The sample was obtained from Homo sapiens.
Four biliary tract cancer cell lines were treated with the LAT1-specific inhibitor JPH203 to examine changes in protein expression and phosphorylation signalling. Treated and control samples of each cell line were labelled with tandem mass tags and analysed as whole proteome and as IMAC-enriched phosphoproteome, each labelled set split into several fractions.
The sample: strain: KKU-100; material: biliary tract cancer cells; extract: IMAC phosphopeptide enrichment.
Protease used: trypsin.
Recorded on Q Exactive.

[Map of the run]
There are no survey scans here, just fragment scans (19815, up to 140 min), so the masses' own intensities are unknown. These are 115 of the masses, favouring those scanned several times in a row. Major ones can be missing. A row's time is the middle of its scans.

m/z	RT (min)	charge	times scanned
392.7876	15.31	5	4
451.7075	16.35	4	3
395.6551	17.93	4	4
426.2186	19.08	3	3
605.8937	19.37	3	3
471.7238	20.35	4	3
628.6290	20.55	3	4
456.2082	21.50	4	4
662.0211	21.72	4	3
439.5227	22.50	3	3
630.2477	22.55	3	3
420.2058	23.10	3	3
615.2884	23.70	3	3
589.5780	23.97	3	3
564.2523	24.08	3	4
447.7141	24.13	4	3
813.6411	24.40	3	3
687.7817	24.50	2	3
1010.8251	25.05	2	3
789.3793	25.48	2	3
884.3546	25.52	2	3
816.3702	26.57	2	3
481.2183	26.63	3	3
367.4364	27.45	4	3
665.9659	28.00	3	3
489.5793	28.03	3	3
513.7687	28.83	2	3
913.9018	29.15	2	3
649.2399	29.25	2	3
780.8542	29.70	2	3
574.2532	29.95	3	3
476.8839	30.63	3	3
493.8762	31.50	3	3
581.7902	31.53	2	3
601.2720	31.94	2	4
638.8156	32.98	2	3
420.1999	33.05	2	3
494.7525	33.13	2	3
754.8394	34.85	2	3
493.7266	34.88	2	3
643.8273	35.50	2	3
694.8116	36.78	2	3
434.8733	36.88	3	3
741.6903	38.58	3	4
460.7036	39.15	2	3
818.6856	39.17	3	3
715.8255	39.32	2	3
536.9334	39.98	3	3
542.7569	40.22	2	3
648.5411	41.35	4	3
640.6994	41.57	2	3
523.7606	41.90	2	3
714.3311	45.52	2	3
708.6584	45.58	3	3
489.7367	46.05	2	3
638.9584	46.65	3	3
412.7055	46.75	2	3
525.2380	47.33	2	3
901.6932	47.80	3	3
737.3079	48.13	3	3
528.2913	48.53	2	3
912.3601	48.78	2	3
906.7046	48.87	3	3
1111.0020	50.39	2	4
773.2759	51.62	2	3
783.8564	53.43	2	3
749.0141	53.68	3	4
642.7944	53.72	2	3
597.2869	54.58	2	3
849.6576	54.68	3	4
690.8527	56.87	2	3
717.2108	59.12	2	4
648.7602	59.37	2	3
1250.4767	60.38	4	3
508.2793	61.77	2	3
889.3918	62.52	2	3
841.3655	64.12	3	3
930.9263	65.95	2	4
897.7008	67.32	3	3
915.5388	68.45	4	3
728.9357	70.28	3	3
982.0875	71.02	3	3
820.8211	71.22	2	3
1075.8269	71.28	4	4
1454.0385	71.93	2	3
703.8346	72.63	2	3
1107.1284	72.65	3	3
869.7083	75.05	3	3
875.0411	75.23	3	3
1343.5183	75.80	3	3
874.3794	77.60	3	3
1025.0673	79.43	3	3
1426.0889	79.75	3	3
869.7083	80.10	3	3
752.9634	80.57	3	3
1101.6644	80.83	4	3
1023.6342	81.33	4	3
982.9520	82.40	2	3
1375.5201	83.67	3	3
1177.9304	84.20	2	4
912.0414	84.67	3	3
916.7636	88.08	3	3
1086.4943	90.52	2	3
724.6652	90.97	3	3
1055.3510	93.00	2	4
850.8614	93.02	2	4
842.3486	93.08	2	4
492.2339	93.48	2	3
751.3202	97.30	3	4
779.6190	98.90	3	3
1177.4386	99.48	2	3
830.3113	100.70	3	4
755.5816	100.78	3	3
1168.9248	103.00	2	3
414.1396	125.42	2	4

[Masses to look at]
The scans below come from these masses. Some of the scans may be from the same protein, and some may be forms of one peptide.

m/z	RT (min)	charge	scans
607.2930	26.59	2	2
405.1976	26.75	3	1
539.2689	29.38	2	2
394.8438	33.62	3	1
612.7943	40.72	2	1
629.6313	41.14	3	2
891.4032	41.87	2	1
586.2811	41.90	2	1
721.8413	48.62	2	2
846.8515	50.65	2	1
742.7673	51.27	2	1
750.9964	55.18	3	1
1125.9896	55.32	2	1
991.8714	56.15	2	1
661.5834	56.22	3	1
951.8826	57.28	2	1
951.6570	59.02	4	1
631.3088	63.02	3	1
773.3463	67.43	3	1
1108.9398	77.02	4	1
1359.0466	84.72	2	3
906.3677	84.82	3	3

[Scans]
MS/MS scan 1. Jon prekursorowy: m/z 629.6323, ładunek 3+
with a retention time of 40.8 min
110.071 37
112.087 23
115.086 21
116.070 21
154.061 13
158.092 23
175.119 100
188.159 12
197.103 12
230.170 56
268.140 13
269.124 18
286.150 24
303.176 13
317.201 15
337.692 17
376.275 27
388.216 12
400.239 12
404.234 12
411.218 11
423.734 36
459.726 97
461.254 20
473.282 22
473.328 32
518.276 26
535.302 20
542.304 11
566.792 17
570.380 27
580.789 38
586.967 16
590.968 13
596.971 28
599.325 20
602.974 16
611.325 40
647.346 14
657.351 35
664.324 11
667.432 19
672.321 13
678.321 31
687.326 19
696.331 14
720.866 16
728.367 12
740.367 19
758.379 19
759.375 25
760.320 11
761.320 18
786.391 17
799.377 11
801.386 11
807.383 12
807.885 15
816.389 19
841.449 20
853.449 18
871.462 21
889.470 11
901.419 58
Candidates:
1. [+229.1629]-SSGGREDLESS[+79.9663]GLQR	0.90
2. [+229.1629]-SSGGREDLES[+79.9663]SGLQR	0.10
Positional isomers that this scan does not fully resolve.
Fragment matches (top candidate): 112.087 is immonium R-17, 158.092 is y1-17, 175.119 is y1, 230.170 is cleaved tag, 286.150 is y2-17, 303.176 is y2, 317.201 is b1, 337.692 is b5^2, 404.234 is b2, 459.726 is b7^2, 461.254 is b3, 473.282 is y4, 518.276 is b4, 542.304 is y5-98, 580.789 is b9^2, 596.971 is precursor-98^3, 657.351 is b5-17, 687.326 is b12-98^2, 758.379 is y7-98, 786.391 is b6-17, 871.462 is y8-98, 901.419 is b7-17

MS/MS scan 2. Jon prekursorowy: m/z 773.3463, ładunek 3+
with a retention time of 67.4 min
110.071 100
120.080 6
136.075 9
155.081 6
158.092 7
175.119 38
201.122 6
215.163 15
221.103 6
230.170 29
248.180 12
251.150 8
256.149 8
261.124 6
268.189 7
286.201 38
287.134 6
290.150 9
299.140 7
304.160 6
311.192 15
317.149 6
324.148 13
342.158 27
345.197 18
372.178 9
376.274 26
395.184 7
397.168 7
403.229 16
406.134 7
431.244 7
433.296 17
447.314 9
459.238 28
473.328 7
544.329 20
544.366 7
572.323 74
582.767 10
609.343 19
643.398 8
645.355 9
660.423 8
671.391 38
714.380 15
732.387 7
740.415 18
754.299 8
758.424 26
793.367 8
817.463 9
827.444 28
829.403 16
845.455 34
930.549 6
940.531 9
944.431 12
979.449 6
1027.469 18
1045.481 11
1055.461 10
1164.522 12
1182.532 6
Candidates:
1. [+229.1629]-DNLVSS[+79.9663]IHTDDS[+79.9663]LEVER	0.75
2. [+229.1629]-DNLVSSIHT[+79.9663]DDS[+79.9663]LEVER	0.20
Positional isomers that this scan does not fully resolve.
Fragment matches (top candidate): 110.071 is immonium H, 158.092 is y1-17, 175.119 is y1, 230.170 is cleaved tag, 251.150 is int(IH), 287.134 is y2-17, 304.160 is y2, 345.197 is b1, 403.229 is y3, 431.244 is a2, 459.238 is b2, 544.329 is a3, 572.323 is b3, 643.398 is a4, 645.355 is y5, 671.391 is b4, 714.380 is y6-98, 740.415 is b5-18, 758.424 is b5, 827.444 is b6-98, 829.403 is y7-98, 940.531 is b7-98, 944.431 is y8-98, 1045.481 is y9-98, 1182.532 is y10-98

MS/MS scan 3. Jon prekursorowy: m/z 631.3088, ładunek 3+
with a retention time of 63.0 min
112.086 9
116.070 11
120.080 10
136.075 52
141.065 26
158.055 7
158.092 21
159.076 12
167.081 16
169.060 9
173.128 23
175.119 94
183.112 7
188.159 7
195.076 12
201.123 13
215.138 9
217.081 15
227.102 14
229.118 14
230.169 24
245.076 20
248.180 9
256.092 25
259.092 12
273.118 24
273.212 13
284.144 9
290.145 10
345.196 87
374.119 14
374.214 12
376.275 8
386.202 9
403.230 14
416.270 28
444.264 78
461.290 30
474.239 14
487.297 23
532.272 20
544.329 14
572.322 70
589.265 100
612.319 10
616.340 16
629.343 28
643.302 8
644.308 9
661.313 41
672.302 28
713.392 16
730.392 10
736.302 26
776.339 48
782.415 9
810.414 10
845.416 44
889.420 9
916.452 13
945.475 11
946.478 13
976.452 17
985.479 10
Candidates:
1. [+229.1629]-DVQGTDASLDEELDR	0.99
Fragment matches: 112.086 is immonium R-17, 141.065 is int(GT-18), 158.092 is y1-17, 159.076 is int(GT), 173.128 is int(SL-28), 175.119 is y1, 183.112 is int(SL-18), 201.123 is int(SL), 217.081 is int(TD), 229.118 is int(LD), 230.169 is cleaved tag, 245.076 is int(DE), 259.092 is int(EE), 273.118 is y2-17, 290.145 is y2, 345.196 is b1, 374.119 is int(DEE), 386.202 is y3-17, 403.230 is y3, 416.270 is a2, 444.264 is b2, 532.272 is y4, 544.329 is a3, 572.322 is b3, 612.319 is b4-17, 629.343 is b4, 643.302 is y5-18, 661.313 is y5, 730.392 is b5, 776.339 is y6, 845.416 is b6, 889.420 is y7, 916.452 is b7, 976.452 is y8, 985.479 is b8-18

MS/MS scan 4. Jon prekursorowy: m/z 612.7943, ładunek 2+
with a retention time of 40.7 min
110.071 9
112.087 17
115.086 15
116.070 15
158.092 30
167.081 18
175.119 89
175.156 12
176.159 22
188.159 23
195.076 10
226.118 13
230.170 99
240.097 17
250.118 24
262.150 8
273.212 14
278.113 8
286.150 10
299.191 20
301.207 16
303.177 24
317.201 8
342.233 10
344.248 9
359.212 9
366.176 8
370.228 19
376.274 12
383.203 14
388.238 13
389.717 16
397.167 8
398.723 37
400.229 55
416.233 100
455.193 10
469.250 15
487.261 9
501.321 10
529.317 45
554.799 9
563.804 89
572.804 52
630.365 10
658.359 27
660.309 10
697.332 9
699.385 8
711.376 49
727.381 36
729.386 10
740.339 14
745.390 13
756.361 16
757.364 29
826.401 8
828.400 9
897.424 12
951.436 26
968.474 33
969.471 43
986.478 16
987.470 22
Candidates:
1. [+229.1629]-ADLES[+79.9663]PQR	0.99
Fragment matches: 112.087 is immonium R-17, 158.092 is y1-17, 175.119 is y1, 226.118 is int(PQ), 230.170 is cleaved tag, 273.212 is a1, 286.150 is y2-17, 301.207 is b1, 303.177 is y2, 383.203 is y3-17, 388.238 is a2, 400.229 is y3, 416.233 is b2, 469.250 is y4-98, 501.321 is a3, 529.317 is b3, 563.804 is precursor-98^2, 630.365 is a4, 658.359 is b4, 711.376 is y6-98, 727.381 is b5-98, 826.401 is y7-98

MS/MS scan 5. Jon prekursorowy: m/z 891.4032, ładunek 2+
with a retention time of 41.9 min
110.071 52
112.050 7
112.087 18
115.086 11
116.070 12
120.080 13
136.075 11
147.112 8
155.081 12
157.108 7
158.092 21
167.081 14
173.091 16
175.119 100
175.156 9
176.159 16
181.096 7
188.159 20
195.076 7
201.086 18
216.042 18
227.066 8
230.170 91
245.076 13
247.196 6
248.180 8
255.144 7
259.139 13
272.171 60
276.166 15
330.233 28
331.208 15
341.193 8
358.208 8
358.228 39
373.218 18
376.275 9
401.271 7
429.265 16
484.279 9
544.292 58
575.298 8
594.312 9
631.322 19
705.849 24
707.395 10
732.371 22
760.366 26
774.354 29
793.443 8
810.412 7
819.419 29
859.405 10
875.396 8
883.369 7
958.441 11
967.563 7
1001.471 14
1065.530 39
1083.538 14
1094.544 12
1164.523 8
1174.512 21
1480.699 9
Candidates:
1. [+229.1629]-QADSEM[+15.9949]TGY[+79.9663]VVTR	0.98
Fragment matches: 112.087 is immonium R-17, 136.075 is immonium Y, 157.108 is y1-18, 158.092 is y1-17, 175.119 is y1, 216.042 is immonium Y(ph), 230.170 is cleaved tag, 259.139 is y2-17, 276.166 is y2, 330.233 is a1, 358.208 is y3-17, 358.228 is b1, 401.271 is a2, 429.265 is b2, 544.292 is b3, 631.322 is b4, 732.371 is a5, 760.366 is b5, 774.354 is y6, 859.405 is precursor-64^2, 875.396 is y7, 958.441 is y8-64, 1001.471 is b8-64, 1174.512 is y10-64

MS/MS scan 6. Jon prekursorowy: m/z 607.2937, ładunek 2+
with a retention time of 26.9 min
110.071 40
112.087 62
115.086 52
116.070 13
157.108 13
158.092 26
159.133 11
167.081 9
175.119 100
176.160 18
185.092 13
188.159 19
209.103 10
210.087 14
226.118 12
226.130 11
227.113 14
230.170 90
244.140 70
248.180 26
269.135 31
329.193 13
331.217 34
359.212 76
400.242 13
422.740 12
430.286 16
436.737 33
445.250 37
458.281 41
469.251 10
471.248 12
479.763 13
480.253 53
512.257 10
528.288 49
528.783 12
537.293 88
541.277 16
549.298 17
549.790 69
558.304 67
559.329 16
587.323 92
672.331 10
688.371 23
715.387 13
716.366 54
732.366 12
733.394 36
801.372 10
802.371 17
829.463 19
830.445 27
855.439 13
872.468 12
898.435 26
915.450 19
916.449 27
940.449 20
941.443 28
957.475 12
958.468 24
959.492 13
Candidates:
1. [+229.1629]-EVEERS[+79.9663]R	0.99
Fragment matches: 112.087 is immonium R-17, 157.108 is y1-18, 158.092 is y1-17, 175.119 is y1, 230.170 is cleaved tag, 244.140 is y2-98, 331.217 is a1, 359.212 is b1, 400.242 is y3-98, 430.286 is a2, 436.737 is b5^2, 458.281 is b2, 471.248 is b6-98^2, 558.304 is precursor-98^2, 559.329 is a3, 587.323 is b3, 688.371 is a4, 716.366 is b4, 855.439 is b5-17, 872.468 is b5

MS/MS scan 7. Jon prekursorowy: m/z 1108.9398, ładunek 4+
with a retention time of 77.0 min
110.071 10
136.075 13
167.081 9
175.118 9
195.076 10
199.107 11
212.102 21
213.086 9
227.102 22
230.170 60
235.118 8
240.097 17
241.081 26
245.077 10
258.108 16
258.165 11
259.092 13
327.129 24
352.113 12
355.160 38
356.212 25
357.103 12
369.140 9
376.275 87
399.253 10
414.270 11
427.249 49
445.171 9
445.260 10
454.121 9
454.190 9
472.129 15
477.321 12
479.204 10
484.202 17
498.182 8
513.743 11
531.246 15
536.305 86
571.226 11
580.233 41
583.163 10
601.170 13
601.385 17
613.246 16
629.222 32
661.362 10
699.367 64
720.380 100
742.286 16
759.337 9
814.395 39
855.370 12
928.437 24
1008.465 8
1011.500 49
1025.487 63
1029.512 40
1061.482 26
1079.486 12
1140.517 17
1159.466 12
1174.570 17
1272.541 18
Candidates:
1. [+229.1629]-GS[+79.9663]APHS[+79.9663]ESDLPEQEEEILGS[+79.9663]DDDEQEDPNDYC[+57.0215]K[+229.1629]	0.75
2. [+229.1629]-GS[+79.9663]APHSES[+79.9663]DLPEQEEEILGS[+79.9663]DDDEQEDPNDYC[+57.0215]K[+229.1629]	0.10
Positional isomers that this scan does not fully resolve.
Fragment matches (top candidate): 110.071 is immonium H, 136.075 is immonium Y, 199.107 is int(PE-28), 212.102 is int(PN), 213.086 is int(DP), 227.102 is int(PE), 230.170 is cleaved tag, 235.118 is int(PH), 240.097 is int(EQ-18), 241.081 is int(EE-18), 245.077 is int(DE), 258.108 is int(EQ), 259.092 is int(EE), 327.129 is int(DPN), 355.160 is int(PEQ), 356.212 is b2-98, 376.275 is y1, 427.249 is b3-98, 454.190 is b2, 479.204 is b7-98^2, 484.202 is int(PEQE), 536.305 is y2, 580.233 is b9-98^2, 613.246 is int(PEQEE), 629.222 is b9^2, 661.362 is b5-98, 699.367 is y3, 742.286 is int(PEQEEE), 759.337 is b5, 814.395 is y4, 928.437 is y5, 1008.465 is y6-17, 1025.487 is y6, 1140.517 is y7, 1159.466 is b9-98, 1272.541 is b10-98

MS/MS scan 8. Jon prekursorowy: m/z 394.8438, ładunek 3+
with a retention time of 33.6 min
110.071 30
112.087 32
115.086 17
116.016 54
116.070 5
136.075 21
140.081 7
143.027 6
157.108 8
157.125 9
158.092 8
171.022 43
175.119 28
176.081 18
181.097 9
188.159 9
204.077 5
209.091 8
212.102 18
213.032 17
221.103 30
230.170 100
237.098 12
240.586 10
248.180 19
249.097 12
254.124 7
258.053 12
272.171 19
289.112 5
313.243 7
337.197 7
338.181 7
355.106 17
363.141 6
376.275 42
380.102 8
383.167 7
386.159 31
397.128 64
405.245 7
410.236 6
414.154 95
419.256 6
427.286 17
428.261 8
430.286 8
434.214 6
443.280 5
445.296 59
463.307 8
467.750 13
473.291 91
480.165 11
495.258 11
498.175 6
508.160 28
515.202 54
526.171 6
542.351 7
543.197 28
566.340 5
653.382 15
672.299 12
Candidates:
1. [+229.1629]-ISAS[+79.9663]Y[+79.9663]PR	0.25
Fragment matches: 112.087 is immonium R-17, 136.075 is immonium Y, 157.108 is y1-18, 158.092 is y1-17, 175.119 is y1, 230.170 is cleaved tag, 272.171 is y2, 430.286 is b2, 498.175 is y3-17, 515.202 is y3

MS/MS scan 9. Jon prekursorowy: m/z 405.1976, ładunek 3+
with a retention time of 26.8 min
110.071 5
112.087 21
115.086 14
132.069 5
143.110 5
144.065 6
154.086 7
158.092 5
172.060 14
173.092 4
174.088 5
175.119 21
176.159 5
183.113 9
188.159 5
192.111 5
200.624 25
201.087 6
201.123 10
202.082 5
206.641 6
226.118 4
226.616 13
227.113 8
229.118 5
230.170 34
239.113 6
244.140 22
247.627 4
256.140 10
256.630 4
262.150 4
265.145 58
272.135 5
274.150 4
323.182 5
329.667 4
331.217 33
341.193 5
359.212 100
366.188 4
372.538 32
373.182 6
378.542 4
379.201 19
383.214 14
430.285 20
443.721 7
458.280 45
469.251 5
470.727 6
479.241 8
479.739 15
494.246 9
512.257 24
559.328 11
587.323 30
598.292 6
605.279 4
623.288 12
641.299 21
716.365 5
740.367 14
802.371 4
Same neutral mass as scan 6, in a different charge state and at about the same time. Shared peaks include that scan's b1, b2, b3, b4 and y1.
Candidates:
1. [+229.1629]-EVEERS[+79.9663]R	0.99
Fragment matches: 112.087 is immonium R-17, 158.092 is y1-17, 175.119 is y1, 200.624 is y3-98^2, 201.123 is int(VE-28), 229.118 is int(VE), 230.170 is cleaved tag, 244.140 is y2-98, 265.145 is y4-98^2, 329.667 is y5-98^2, 331.217 is a1, 359.212 is b1, 372.538 is precursor-98^3, 379.201 is y6-98^2, 430.285 is a2, 458.280 is b2, 559.328 is a3, 587.323 is b3, 716.365 is b4

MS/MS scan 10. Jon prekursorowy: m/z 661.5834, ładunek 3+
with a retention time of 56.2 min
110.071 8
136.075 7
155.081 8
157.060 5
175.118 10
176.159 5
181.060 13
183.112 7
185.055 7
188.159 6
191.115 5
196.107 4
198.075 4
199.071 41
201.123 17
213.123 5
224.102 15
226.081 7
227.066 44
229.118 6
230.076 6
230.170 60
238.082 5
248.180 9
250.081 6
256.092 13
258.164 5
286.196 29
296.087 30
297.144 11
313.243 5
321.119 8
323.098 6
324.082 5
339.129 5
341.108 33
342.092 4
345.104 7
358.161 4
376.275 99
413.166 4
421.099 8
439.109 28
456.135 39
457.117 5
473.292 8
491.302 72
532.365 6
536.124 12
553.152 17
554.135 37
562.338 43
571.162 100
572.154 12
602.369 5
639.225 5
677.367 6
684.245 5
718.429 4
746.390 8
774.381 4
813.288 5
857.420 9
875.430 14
Candidates:
1. [+42.0106]-S[+79.9663]DNDDIEVES[+79.9663]DADK[+229.1629]	0.99
Fragment matches: 201.123 is int(DI-28), 227.066 is b2-98, 229.118 is int(DI), 230.076 is int(DN), 230.170 is cleaved tag, 341.108 is b3-98, 345.104 is int(DND), 358.161 is int(DIE), 376.275 is y1, 456.135 is b4-98, 473.292 is y2-18, 491.302 is y2, 562.338 is y3, 571.162 is b5-98, 677.367 is y4, 684.245 is b6-98, 746.390 is y5-98, 813.288 is b7-98, 875.430 is y6-98

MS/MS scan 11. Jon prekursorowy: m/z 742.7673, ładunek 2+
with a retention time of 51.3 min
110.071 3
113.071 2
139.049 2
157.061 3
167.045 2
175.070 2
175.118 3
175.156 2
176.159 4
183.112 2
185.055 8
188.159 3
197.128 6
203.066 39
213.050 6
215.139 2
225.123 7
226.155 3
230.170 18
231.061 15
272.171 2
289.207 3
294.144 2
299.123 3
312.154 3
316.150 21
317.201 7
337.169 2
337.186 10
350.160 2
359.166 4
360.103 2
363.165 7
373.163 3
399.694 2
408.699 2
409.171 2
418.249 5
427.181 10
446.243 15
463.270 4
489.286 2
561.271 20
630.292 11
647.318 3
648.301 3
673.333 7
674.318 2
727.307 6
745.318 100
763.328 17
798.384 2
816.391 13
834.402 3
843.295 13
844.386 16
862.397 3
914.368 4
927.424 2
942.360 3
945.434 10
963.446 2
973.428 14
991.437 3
Candidates:
1. [+229.1629]-SEDS[+79.9663]DVELS[+79.9663]D	0.99
Fragment matches: 203.066 is y2-98, 230.170 is cleaved tag, 289.207 is a1, 316.150 is y3-98, 317.201 is b1, 418.249 is a2, 446.243 is b2, 561.271 is b3, 630.292 is b4-98, 745.318 is b5-98, 843.295 is b5, 844.386 is b6-98, 914.368 is a6, 942.360 is b6, 973.428 is b7-98

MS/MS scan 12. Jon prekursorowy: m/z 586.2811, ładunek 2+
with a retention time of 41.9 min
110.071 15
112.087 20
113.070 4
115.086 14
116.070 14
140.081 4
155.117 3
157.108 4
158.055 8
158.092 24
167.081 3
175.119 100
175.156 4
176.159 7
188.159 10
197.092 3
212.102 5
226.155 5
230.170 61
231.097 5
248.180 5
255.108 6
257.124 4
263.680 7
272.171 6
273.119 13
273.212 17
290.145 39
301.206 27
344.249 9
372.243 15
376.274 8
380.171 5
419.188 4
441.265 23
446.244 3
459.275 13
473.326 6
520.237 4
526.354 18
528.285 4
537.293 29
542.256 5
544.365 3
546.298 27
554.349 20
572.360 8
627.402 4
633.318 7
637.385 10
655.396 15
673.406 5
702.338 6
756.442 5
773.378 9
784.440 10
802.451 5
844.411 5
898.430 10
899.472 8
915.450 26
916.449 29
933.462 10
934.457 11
Candidates:
1. [+229.1629]-AAS[+79.9663]LTEDR	0.95
Fragment matches: 112.087 is immonium R-17, 157.108 is y1-18, 158.092 is y1-17, 175.119 is y1, 230.170 is cleaved tag, 231.097 is int(TE), 273.119 is y2-17, 273.212 is a1, 290.145 is y2, 301.206 is b1, 344.249 is a2, 372.243 is b2, 419.188 is y3, 441.265 is b3-98, 520.237 is y4, 537.293 is precursor-98^2, 554.349 is b4-98, 633.318 is y5, 655.396 is b5-98, 702.338 is y6-98, 773.378 is y7-98, 784.440 is b6-98, 899.472 is b7-98

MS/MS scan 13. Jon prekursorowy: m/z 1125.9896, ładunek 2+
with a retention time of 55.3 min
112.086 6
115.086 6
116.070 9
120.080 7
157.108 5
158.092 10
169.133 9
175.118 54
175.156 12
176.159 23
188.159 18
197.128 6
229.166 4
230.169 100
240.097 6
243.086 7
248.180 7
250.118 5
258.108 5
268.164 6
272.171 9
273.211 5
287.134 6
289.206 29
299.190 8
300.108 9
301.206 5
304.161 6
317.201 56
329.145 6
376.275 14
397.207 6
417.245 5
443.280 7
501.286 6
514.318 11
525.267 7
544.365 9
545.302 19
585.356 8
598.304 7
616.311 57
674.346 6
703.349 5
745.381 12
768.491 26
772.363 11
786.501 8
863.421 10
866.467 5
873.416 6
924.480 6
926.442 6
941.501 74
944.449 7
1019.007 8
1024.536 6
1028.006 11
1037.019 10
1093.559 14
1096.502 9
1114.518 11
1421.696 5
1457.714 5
Candidates:
1. [+229.1629]-SPSDSS[+79.9663]TAST[+79.9663]PVAEQIER	0.45
2. [+229.1629]-SPSDSST[+79.9663]AST[+79.9663]PVAEQIER	0.25
3. [+229.1629]-SPSDSSTAS[+79.9663]T[+79.9663]PVAEQIER	0.15
Positional isomers that this scan does not fully resolve.
Fragment matches (top candidate): 112.086 is immonium R-17, 157.108 is y1-18, 158.092 is y1-17, 169.133 is int(PV-28), 175.118 is y1, 197.128 is int(PV), 230.169 is cleaved tag, 240.097 is int(EQ-18), 258.108 is int(EQ), 268.164 is int(PVA), 287.134 is y2-17, 289.206 is a1, 304.161 is y2, 317.201 is b1, 329.145 is int(AEQ), 397.207 is int(PVAE), 417.245 is y3, 501.286 is b3, 525.267 is int(PVAEQ), 545.302 is y4, 598.304 is b4-18, 616.311 is b4, 674.346 is y5, 703.349 is b5, 745.381 is y6, 772.363 is b6-98, 873.416 is b7-98, 924.480 is y8-17, 941.501 is y8, 944.449 is b8-98, 1024.536 is y9-98

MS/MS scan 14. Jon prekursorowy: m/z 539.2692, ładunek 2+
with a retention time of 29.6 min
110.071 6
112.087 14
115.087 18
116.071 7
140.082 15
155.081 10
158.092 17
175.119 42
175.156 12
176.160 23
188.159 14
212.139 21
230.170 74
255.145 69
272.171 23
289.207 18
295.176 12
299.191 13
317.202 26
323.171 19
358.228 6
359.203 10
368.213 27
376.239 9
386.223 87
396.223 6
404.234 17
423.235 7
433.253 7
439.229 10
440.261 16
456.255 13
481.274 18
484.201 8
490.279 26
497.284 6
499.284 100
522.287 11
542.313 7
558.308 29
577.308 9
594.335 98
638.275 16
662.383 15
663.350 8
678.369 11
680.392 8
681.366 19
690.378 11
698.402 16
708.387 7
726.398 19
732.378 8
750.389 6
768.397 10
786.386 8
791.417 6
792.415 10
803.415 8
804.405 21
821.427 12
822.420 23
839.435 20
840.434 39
Candidates:
1. [+229.1629]-SS[+79.9663]PGPAPR	0.80
2. [+229.1629]-S[+79.9663]SPGPAPR	0.15
Positional isomers that this scan does not fully resolve.
Fragment matches (top candidate): 112.087 is immonium R-17, 158.092 is y1-17, 175.119 is y1, 230.170 is cleaved tag, 255.145 is y2-17, 272.171 is y2, 289.207 is a1, 317.202 is b1, 323.171 is int(PGPA), 386.223 is b2-98, 423.235 is y4-17, 440.261 is y4, 484.201 is b2, 490.279 is precursor-98^2, 497.284 is y5, 577.308 is y6-17, 594.335 is y6, 638.275 is b4, 663.350 is y7-98, 708.387 is b6-98

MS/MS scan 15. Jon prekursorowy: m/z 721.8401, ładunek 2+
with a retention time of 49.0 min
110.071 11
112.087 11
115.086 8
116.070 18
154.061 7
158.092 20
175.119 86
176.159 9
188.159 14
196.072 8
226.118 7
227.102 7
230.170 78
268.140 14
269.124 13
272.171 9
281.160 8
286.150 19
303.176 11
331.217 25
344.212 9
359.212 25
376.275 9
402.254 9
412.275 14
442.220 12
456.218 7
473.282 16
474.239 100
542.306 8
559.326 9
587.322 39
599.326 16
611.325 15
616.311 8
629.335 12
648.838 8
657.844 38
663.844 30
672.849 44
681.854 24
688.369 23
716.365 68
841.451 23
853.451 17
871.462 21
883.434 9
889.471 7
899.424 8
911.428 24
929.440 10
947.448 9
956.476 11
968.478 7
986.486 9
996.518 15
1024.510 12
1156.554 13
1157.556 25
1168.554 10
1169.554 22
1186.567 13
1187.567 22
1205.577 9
Against scan 1, the neutral mass is about 444.21 Da lighter. Shared peaks include scan 1's y1, y2 and y4.
Candidates:
1. [+229.1629]-EDLESS[+79.9663]GLQR	0.95
Fragment matches: 112.087 is immonium R-17, 158.092 is y1-17, 175.119 is y1, 230.170 is cleaved tag, 286.150 is y2-17, 303.176 is y2, 331.217 is a1, 359.212 is b1, 473.282 is y4, 474.239 is b2, 542.306 is y5-98, 559.326 is a3, 587.322 is b3, 629.335 is y6-98, 672.849 is precursor-98^2, 688.369 is a4, 716.365 is b4, 871.462 is y8-98, 929.440 is b7-98, 986.486 is y9-98

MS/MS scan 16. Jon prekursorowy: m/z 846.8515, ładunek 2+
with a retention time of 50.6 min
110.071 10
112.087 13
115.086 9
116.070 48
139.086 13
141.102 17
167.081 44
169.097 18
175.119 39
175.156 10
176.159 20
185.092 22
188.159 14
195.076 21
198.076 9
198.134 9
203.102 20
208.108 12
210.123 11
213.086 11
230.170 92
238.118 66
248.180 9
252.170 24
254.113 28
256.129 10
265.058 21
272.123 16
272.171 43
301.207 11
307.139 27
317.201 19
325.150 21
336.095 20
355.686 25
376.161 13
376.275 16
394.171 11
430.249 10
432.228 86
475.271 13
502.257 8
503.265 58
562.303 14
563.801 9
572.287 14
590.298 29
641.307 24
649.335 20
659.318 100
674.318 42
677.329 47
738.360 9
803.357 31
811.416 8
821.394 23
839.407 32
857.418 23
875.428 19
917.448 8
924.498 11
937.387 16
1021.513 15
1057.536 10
Candidates:
1. [+229.1629]-SDASSPTIS[+79.9663]PASS[+79.9663]P	0.65
2. [+229.1629]-SDASSPTIS[+79.9663]PAS[+79.9663]SP	0.35
Positional isomers that this scan does not fully resolve.
Fragment matches (top candidate): 116.070 is y1, 185.092 is y2-98, 230.170 is cleaved tag, 238.118 is int(PAS-18), 256.129 is int(PAS), 265.058 is y2-18, 272.123 is y3-98, 317.201 is b1, 336.095 is int(S[+79.9663]PA), 432.228 is b2, 475.271 is a3, 503.265 is b3, 562.303 is a4, 572.287 is b4-18, 590.298 is b4, 649.335 is a5, 659.318 is b5-18, 677.329 is b5, 857.418 is b7-18, 875.428 is b7, 1057.536 is b9-98

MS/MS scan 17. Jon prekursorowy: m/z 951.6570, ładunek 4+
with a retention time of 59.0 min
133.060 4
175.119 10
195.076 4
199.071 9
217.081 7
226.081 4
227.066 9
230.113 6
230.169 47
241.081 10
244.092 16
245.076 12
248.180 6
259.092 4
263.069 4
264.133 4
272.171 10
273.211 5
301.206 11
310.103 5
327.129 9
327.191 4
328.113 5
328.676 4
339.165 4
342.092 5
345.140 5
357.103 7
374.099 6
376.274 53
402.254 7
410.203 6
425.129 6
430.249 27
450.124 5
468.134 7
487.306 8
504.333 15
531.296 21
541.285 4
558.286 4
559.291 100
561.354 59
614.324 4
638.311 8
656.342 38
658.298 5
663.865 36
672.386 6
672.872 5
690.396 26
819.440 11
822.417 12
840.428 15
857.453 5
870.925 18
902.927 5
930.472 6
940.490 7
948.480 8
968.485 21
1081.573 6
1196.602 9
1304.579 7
Candidates:
1. [+229.1629]-AEEPPSQLDQDTQVQDM[+15.9949]DEGS[+79.9663]DDEEEGQK[+229.1629]	0.75
2. [+229.1629]-AEEPPSQLDQDT[+79.9663]QVQDM[+15.9949]DEGSDDEEEGQK[+229.1629]	0.25
Positional isomers that this scan does not fully resolve.
Fragment matches (top candidate): 199.071 is int(DT-18), 217.081 is int(DT), 227.066 is int(DE-18), 230.113 is int(TQ), 230.169 is cleaved tag, 241.081 is int(EE-18), 244.092 is int(DQ), 245.076 is int(DE), 259.092 is int(EE), 263.069 is int(DM[+15.9949]), 273.211 is a1, 301.206 is b1, 327.129 is int(QDT-18), 345.140 is int(QDT), 376.274 is y1, 402.254 is a2, 410.203 is int(PPSQ), 430.249 is b2, 487.306 is y2-17, 504.333 is y2, 531.296 is a3, 541.285 is b3-18, 559.291 is b3, 561.354 is y3, 638.311 is int(PPSQLD), 656.342 is b4, 672.386 is y4-18, 690.396 is y4, 819.440 is y5, 822.417 is b6-18, 840.428 is b6, 930.472 is y6-18, 940.490 is a7, 948.480 is y6, 968.485 is b7, 1081.573 is b8, 1196.602 is b9, 1304.579 is y10-98

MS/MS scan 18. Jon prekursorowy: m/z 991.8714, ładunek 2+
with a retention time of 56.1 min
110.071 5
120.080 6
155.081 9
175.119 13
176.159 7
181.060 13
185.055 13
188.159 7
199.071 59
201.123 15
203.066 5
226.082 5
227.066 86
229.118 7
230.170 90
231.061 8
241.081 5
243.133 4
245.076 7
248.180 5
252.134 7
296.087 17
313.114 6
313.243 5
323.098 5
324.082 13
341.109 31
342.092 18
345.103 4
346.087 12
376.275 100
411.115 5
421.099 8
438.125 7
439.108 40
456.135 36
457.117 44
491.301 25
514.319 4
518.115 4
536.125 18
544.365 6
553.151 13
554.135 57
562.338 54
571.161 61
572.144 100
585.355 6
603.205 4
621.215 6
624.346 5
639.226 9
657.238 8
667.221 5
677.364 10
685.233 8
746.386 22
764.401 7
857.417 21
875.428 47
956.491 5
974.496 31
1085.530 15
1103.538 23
The same neutral mass as scan 10, at another charge and at about the same time. Shared peaks include that scan's y1, y2, y3 and y4.
Candidates:
1. [+42.0106]-S[+79.9663]DNDDIEVES[+79.9663]DADK[+229.1629]	0.99
Fragment matches: 201.123 is int(DI-28), 203.066 is int(DD-28), 227.066 is b2-98, 229.118 is int(DI), 230.170 is cleaved tag, 231.061 is int(DD), 243.133 is int(IE), 341.109 is b3-98, 345.103 is int(DND), 376.275 is y1, 456.135 is b4-98, 491.301 is y2, 562.338 is y3, 571.161 is b5-98, 677.364 is y4, 746.386 is y5-98, 875.428 is y6-98, 974.496 is y7-98, 1103.538 is y8-98

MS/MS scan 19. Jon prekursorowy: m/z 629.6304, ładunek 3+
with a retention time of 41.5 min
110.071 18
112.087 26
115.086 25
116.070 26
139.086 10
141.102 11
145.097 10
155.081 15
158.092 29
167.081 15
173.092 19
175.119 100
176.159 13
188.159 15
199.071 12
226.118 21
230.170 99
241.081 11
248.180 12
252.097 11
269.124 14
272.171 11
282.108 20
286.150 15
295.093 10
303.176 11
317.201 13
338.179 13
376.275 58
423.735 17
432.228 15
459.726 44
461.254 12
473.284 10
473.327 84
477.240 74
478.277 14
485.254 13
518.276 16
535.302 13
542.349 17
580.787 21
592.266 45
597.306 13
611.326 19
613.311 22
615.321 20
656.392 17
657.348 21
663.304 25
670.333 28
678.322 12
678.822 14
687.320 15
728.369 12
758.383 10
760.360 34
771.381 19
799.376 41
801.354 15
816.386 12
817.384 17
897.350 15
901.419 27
Same precursor as scan 1. The peaks in common include that scan's b1, b3, b4, b7^2, b9^2, y1, y2 and y4.
Candidates:
1. [+229.1629]-SSGGREDLESS[+79.9663]GLQR	0.60
2. [+229.1629]-SSGGREDLES[+79.9663]SGLQR	0.40
Positional isomers that this scan does not fully resolve.
Fragment matches (top candidate): 112.087 is immonium R-17, 158.092 is y1-17, 175.119 is y1, 230.170 is cleaved tag, 286.150 is y2-17, 303.176 is y2, 317.201 is b1, 459.726 is b7^2, 461.254 is b3, 473.284 is y4, 518.276 is b4, 580.787 is b9^2, 657.348 is b5-17, 687.320 is b12-98^2, 758.383 is y7-98, 901.419 is b7-17

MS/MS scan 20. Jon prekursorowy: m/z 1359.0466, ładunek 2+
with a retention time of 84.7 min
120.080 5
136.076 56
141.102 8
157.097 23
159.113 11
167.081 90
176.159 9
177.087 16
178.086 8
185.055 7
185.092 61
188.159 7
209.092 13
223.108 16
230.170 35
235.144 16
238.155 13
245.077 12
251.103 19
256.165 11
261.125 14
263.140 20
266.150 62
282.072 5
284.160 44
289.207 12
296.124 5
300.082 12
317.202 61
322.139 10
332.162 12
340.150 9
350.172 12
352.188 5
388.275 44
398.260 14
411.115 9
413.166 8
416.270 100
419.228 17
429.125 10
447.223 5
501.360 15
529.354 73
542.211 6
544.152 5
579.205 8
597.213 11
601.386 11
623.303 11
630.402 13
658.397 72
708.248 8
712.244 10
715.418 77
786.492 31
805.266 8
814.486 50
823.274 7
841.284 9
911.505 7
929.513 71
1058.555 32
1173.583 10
Candidates:
1. [+229.1629]-SVIEGVDEDS[+79.9663]DIS[+79.9663]DDEPSVYSA	0.65
2. [+229.1629]-SVIEGVDEDS[+79.9663]DISDDEPS[+79.9663]VYSA	0.25
3. [+229.1629]-SVIEGVDEDSDIS[+79.9663]DDEPS[+79.9663]VYSA	0.05
Positional isomers that this scan does not fully resolve.
Fragment matches (top candidate): 136.076 is immonium Y, 157.097 is int(GV), 167.081 is int(PS-18), 177.087 is y2, 185.092 is int(PS), 223.108 is int(YS-28), 230.170 is cleaved tag, 235.144 is int(VY-28), 245.077 is int(DE), 251.103 is int(YS), 263.140 is int(VY), 266.150 is int(PSV-18), 284.160 is int(PSV), 289.207 is a1, 317.202 is b1, 322.139 is y3-18, 332.162 is int(SVY-18), 340.150 is y3, 350.172 is int(SVY), 388.275 is a2, 398.260 is b2-18, 416.270 is b2, 447.223 is int(PSVY), 501.360 is a3, 529.354 is b3, 623.303 is y6, 630.402 is a4, 658.397 is b4, 715.418 is b5, 786.492 is a6, 814.486 is b6, 911.505 is b7-18, 929.513 is b7, 1058.555 is b8, 1173.583 is b9

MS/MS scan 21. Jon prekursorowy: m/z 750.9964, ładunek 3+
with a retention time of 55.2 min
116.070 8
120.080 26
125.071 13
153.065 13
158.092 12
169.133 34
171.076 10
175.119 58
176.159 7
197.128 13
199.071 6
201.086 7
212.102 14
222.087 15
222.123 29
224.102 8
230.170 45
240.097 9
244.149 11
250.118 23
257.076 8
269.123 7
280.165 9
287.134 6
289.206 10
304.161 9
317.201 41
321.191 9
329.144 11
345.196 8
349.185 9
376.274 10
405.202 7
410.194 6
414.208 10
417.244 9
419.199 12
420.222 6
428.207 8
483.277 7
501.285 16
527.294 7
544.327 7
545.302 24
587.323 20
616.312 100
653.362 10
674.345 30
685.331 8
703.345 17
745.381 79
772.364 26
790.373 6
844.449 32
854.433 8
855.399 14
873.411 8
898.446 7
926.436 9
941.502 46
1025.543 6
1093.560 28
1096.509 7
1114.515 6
Candidates:
1. [+229.1629]-SPSDSSTAS[+79.9663]T[+79.9663]PVAEQIER	0.50
2. [+229.1629]-SPSDSST[+79.9663]AST[+79.9663]PVAEQIER	0.30
3. [+229.1629]-SPSDSST[+79.9663]AS[+79.9663]TPVAEQIER	0.10
Positional isomers that this scan does not fully resolve.
Fragment matches (top candidate): 158.092 is y1-17, 169.133 is int(PV-28), 175.119 is y1, 197.128 is int(PV), 201.086 is int(AE), 230.170 is cleaved tag, 287.134 is y2-17, 289.206 is a1, 304.161 is y2, 317.201 is b1, 329.144 is int(AEQ), 417.244 is y3, 483.277 is b3-18, 501.285 is b3, 527.294 is y4-18, 545.302 is y4, 616.312 is b4, 674.345 is y5, 685.331 is b5-18, 703.345 is b5, 745.381 is y6, 772.364 is b6-18, 790.373 is b6, 844.449 is y7, 873.411 is b7-18, 941.502 is y8

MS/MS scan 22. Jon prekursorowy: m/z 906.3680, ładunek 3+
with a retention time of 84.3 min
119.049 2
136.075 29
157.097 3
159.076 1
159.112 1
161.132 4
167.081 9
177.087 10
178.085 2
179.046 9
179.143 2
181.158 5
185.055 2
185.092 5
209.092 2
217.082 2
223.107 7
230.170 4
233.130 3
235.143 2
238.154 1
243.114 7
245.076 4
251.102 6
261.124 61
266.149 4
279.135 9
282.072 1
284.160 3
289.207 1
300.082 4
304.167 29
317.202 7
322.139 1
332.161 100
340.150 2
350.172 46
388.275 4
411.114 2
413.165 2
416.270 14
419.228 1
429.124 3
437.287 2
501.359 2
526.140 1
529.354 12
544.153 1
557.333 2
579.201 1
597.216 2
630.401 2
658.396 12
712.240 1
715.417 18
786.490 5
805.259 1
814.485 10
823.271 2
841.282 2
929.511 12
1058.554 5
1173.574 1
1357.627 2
Candidates:
1. [+229.1629]-SVIEGVDEDS[+79.9663]DISDDEPS[+79.9663]VYSA	0.45
2. [+229.1629]-SVIEGVDEDSDIS[+79.9663]DDEPS[+79.9663]VYSA	0.30
3. [+229.1629]-SVIEGVDEDS[+79.9663]DIS[+79.9663]DDEPSVYSA	0.20
Positional isomers that this scan does not fully resolve.
Fragment matches (top candidate): 136.075 is immonium Y, 159.076 is y2-18, 177.087 is y2, 230.170 is cleaved tag, 289.207 is a1, 317.202 is b1, 322.139 is y3-18, 332.161 is int(VYS-18), 340.150 is y3, 350.172 is int(VYS), 388.275 is a2, 416.270 is b2, 501.359 is a3, 529.354 is b3, 630.401 is a4, 658.396 is b4, 715.417 is b5, 786.490 is a6, 814.485 is b6, 929.511 is b7, 1058.554 is b8, 1173.574 is b9, 1357.627 is b11-98

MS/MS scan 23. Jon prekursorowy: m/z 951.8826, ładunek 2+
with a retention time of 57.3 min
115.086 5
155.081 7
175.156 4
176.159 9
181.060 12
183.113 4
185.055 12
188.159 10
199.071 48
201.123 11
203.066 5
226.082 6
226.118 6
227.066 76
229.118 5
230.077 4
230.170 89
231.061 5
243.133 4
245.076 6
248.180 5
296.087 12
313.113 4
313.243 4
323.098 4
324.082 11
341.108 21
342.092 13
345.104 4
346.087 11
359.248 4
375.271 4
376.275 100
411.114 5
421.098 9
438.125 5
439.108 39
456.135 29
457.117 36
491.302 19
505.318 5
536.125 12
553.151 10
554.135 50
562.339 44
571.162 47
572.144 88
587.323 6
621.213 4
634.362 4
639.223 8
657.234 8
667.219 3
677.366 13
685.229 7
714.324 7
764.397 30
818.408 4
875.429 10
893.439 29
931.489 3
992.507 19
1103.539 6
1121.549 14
Compared with scan 18, this peptide measures about 79.98 Da lighter. Recurring here: that scan's y1, y2, y3 and y4.
Candidates:
1. [+42.0106]-S[+79.9663]DNDDIEVESDADK[+229.1629]	0.90
Fragment matches: 185.055 is int(SD-18), 201.123 is int(DI-28), 203.066 is int(SD), 227.066 is b2-98, 229.118 is int(DI), 230.077 is int(DN), 230.170 is cleaved tag, 231.061 is int(DD), 243.133 is int(IE), 341.108 is b3-98, 345.104 is int(DND), 359.248 is y1-17, 376.275 is y1, 456.135 is b4-98, 491.302 is y2, 562.339 is y3, 571.162 is b5-98, 677.366 is y4, 764.397 is y5, 875.429 is y6-18, 893.439 is y6, 992.507 is y7, 1103.539 is y8-18, 1121.549 is y8

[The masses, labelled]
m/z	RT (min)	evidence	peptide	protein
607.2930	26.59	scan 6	[+229.1629]-EVEERS[+79.9663]R	EIF4G1 (or a close relative)
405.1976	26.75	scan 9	[+229.1629]-EVEERS[+79.9663]R	EIF4G1 (or a close relative)
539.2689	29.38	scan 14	[+229.1629]-SS[+79.9663]PGPAPR (site uncertain)	TMEM245
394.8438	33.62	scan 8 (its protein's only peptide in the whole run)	[+229.1629]-ISAS[+79.9663]Y[+79.9663]PR (only a guess)	MANEAL, if the peptide is right (rests on one peptide)
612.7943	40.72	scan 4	[+229.1629]-ADLES[+79.9663]PQR	KLF13
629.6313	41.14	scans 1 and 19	[+229.1629]-SSGGREDLESS[+79.9663]GLQR (site uncertain)	JPT1
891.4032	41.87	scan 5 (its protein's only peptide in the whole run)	[+229.1629]-QADSEM[+15.9949]TGY[+79.9663]VVTR	MAPK12 (rests on one peptide)
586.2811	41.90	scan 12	[+229.1629]-AAS[+79.9663]LTEDR	EIF4G1
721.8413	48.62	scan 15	[+229.1629]-EDLESS[+79.9663]GLQR	JPT1
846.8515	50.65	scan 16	[+229.1629]-SDASSPTIS[+79.9663]PASS[+79.9663]P (site uncertain)	KLF13
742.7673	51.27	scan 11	[+229.1629]-SEDS[+79.9663]DVELS[+79.9663]D	ZMYM4
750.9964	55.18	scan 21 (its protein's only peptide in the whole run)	[+229.1629]-SPSDSSTAS[+79.9663]T[+79.9663]PVAEQIER (site uncertain)	DBN1 (rests on one peptide)
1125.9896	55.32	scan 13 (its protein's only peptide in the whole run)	[+229.1629]-SPSDSS[+79.9663]TAST[+79.9663]PVAEQIER (site uncertain)	DBN1 (rests on one peptide)
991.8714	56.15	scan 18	[+42.0106]-S[+79.9663]DNDDIEVES[+79.9663]DADK[+229.1629]	MAX
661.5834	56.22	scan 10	[+42.0106]-S[+79.9663]DNDDIEVES[+79.9663]DADK[+229.1629]	MAX
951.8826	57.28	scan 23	[+42.0106]-S[+79.9663]DNDDIEVESDADK[+229.1629]	MAX
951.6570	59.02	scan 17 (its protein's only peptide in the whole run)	[+229.1629]-AEEPPSQLDQDTQVQDM[+15.9949]DEGS[+79.9663]DDEEEGQK[+229.1629] (site uncertain)	SF3A1 (rests on one peptide)
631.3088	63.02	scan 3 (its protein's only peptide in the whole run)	[+229.1629]-DVQGTDASLDEELDR	STOML2 (rests on one peptide)
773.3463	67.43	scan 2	[+229.1629]-DNLVSS[+79.9663]IHTDDS[+79.9663]LEVER (site uncertain)	ZMYM4
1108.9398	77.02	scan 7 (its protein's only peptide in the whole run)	[+229.1629]-GS[+79.9663]APHS[+79.9663]ESDLPEQEEEILGS[+79.9663]DDDEQEDPNDYC[+57.0215]K[+229.1629] (site uncertain)	SRPK1 (rests on one peptide)
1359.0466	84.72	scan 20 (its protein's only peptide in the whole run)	[+229.1629]-SVIEGVDEDS[+79.9663]DIS[+79.9663]DDEPSVYSA (site uncertain)	LMBRD1 (rests on one peptide)
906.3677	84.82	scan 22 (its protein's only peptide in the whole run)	[+229.1629]-SVIEGVDEDS[+79.9663]DISDDEPS[+79.9663]VYSA (site uncertain)	LMBRD1 (rests on one peptide)

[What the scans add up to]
- Scans 1, 15 and 19: 2 peptides of Jupiter microtubule associated homolog 1 (JPT1, Q9UK76). These scans cover residues 70-84 of its 154 residues.
- Scans 2 and 11: 2 peptides of Zinc finger MYM-type protein 4 (ZMYM4, Q5VZL5). These scans cover residues 99-115 and 1539-1548 of its 1548 residues.
- Scans 4 and 16: 2 peptides of Krueppel-like factor 13 (KLF13, Q9Y2Y9). These scans cover residues 158-165 and 275-288 of its 288 residues.
- Scans 6, 9 and 12: 2 peptides of Eukaryotic translation initiation factor 4 gamma 1 (EIF4G1, Q04637). These scans cover residues 1189-1195 and 1207-1214 of its 1599 residues. 1 of the peptides could also come from a close relative.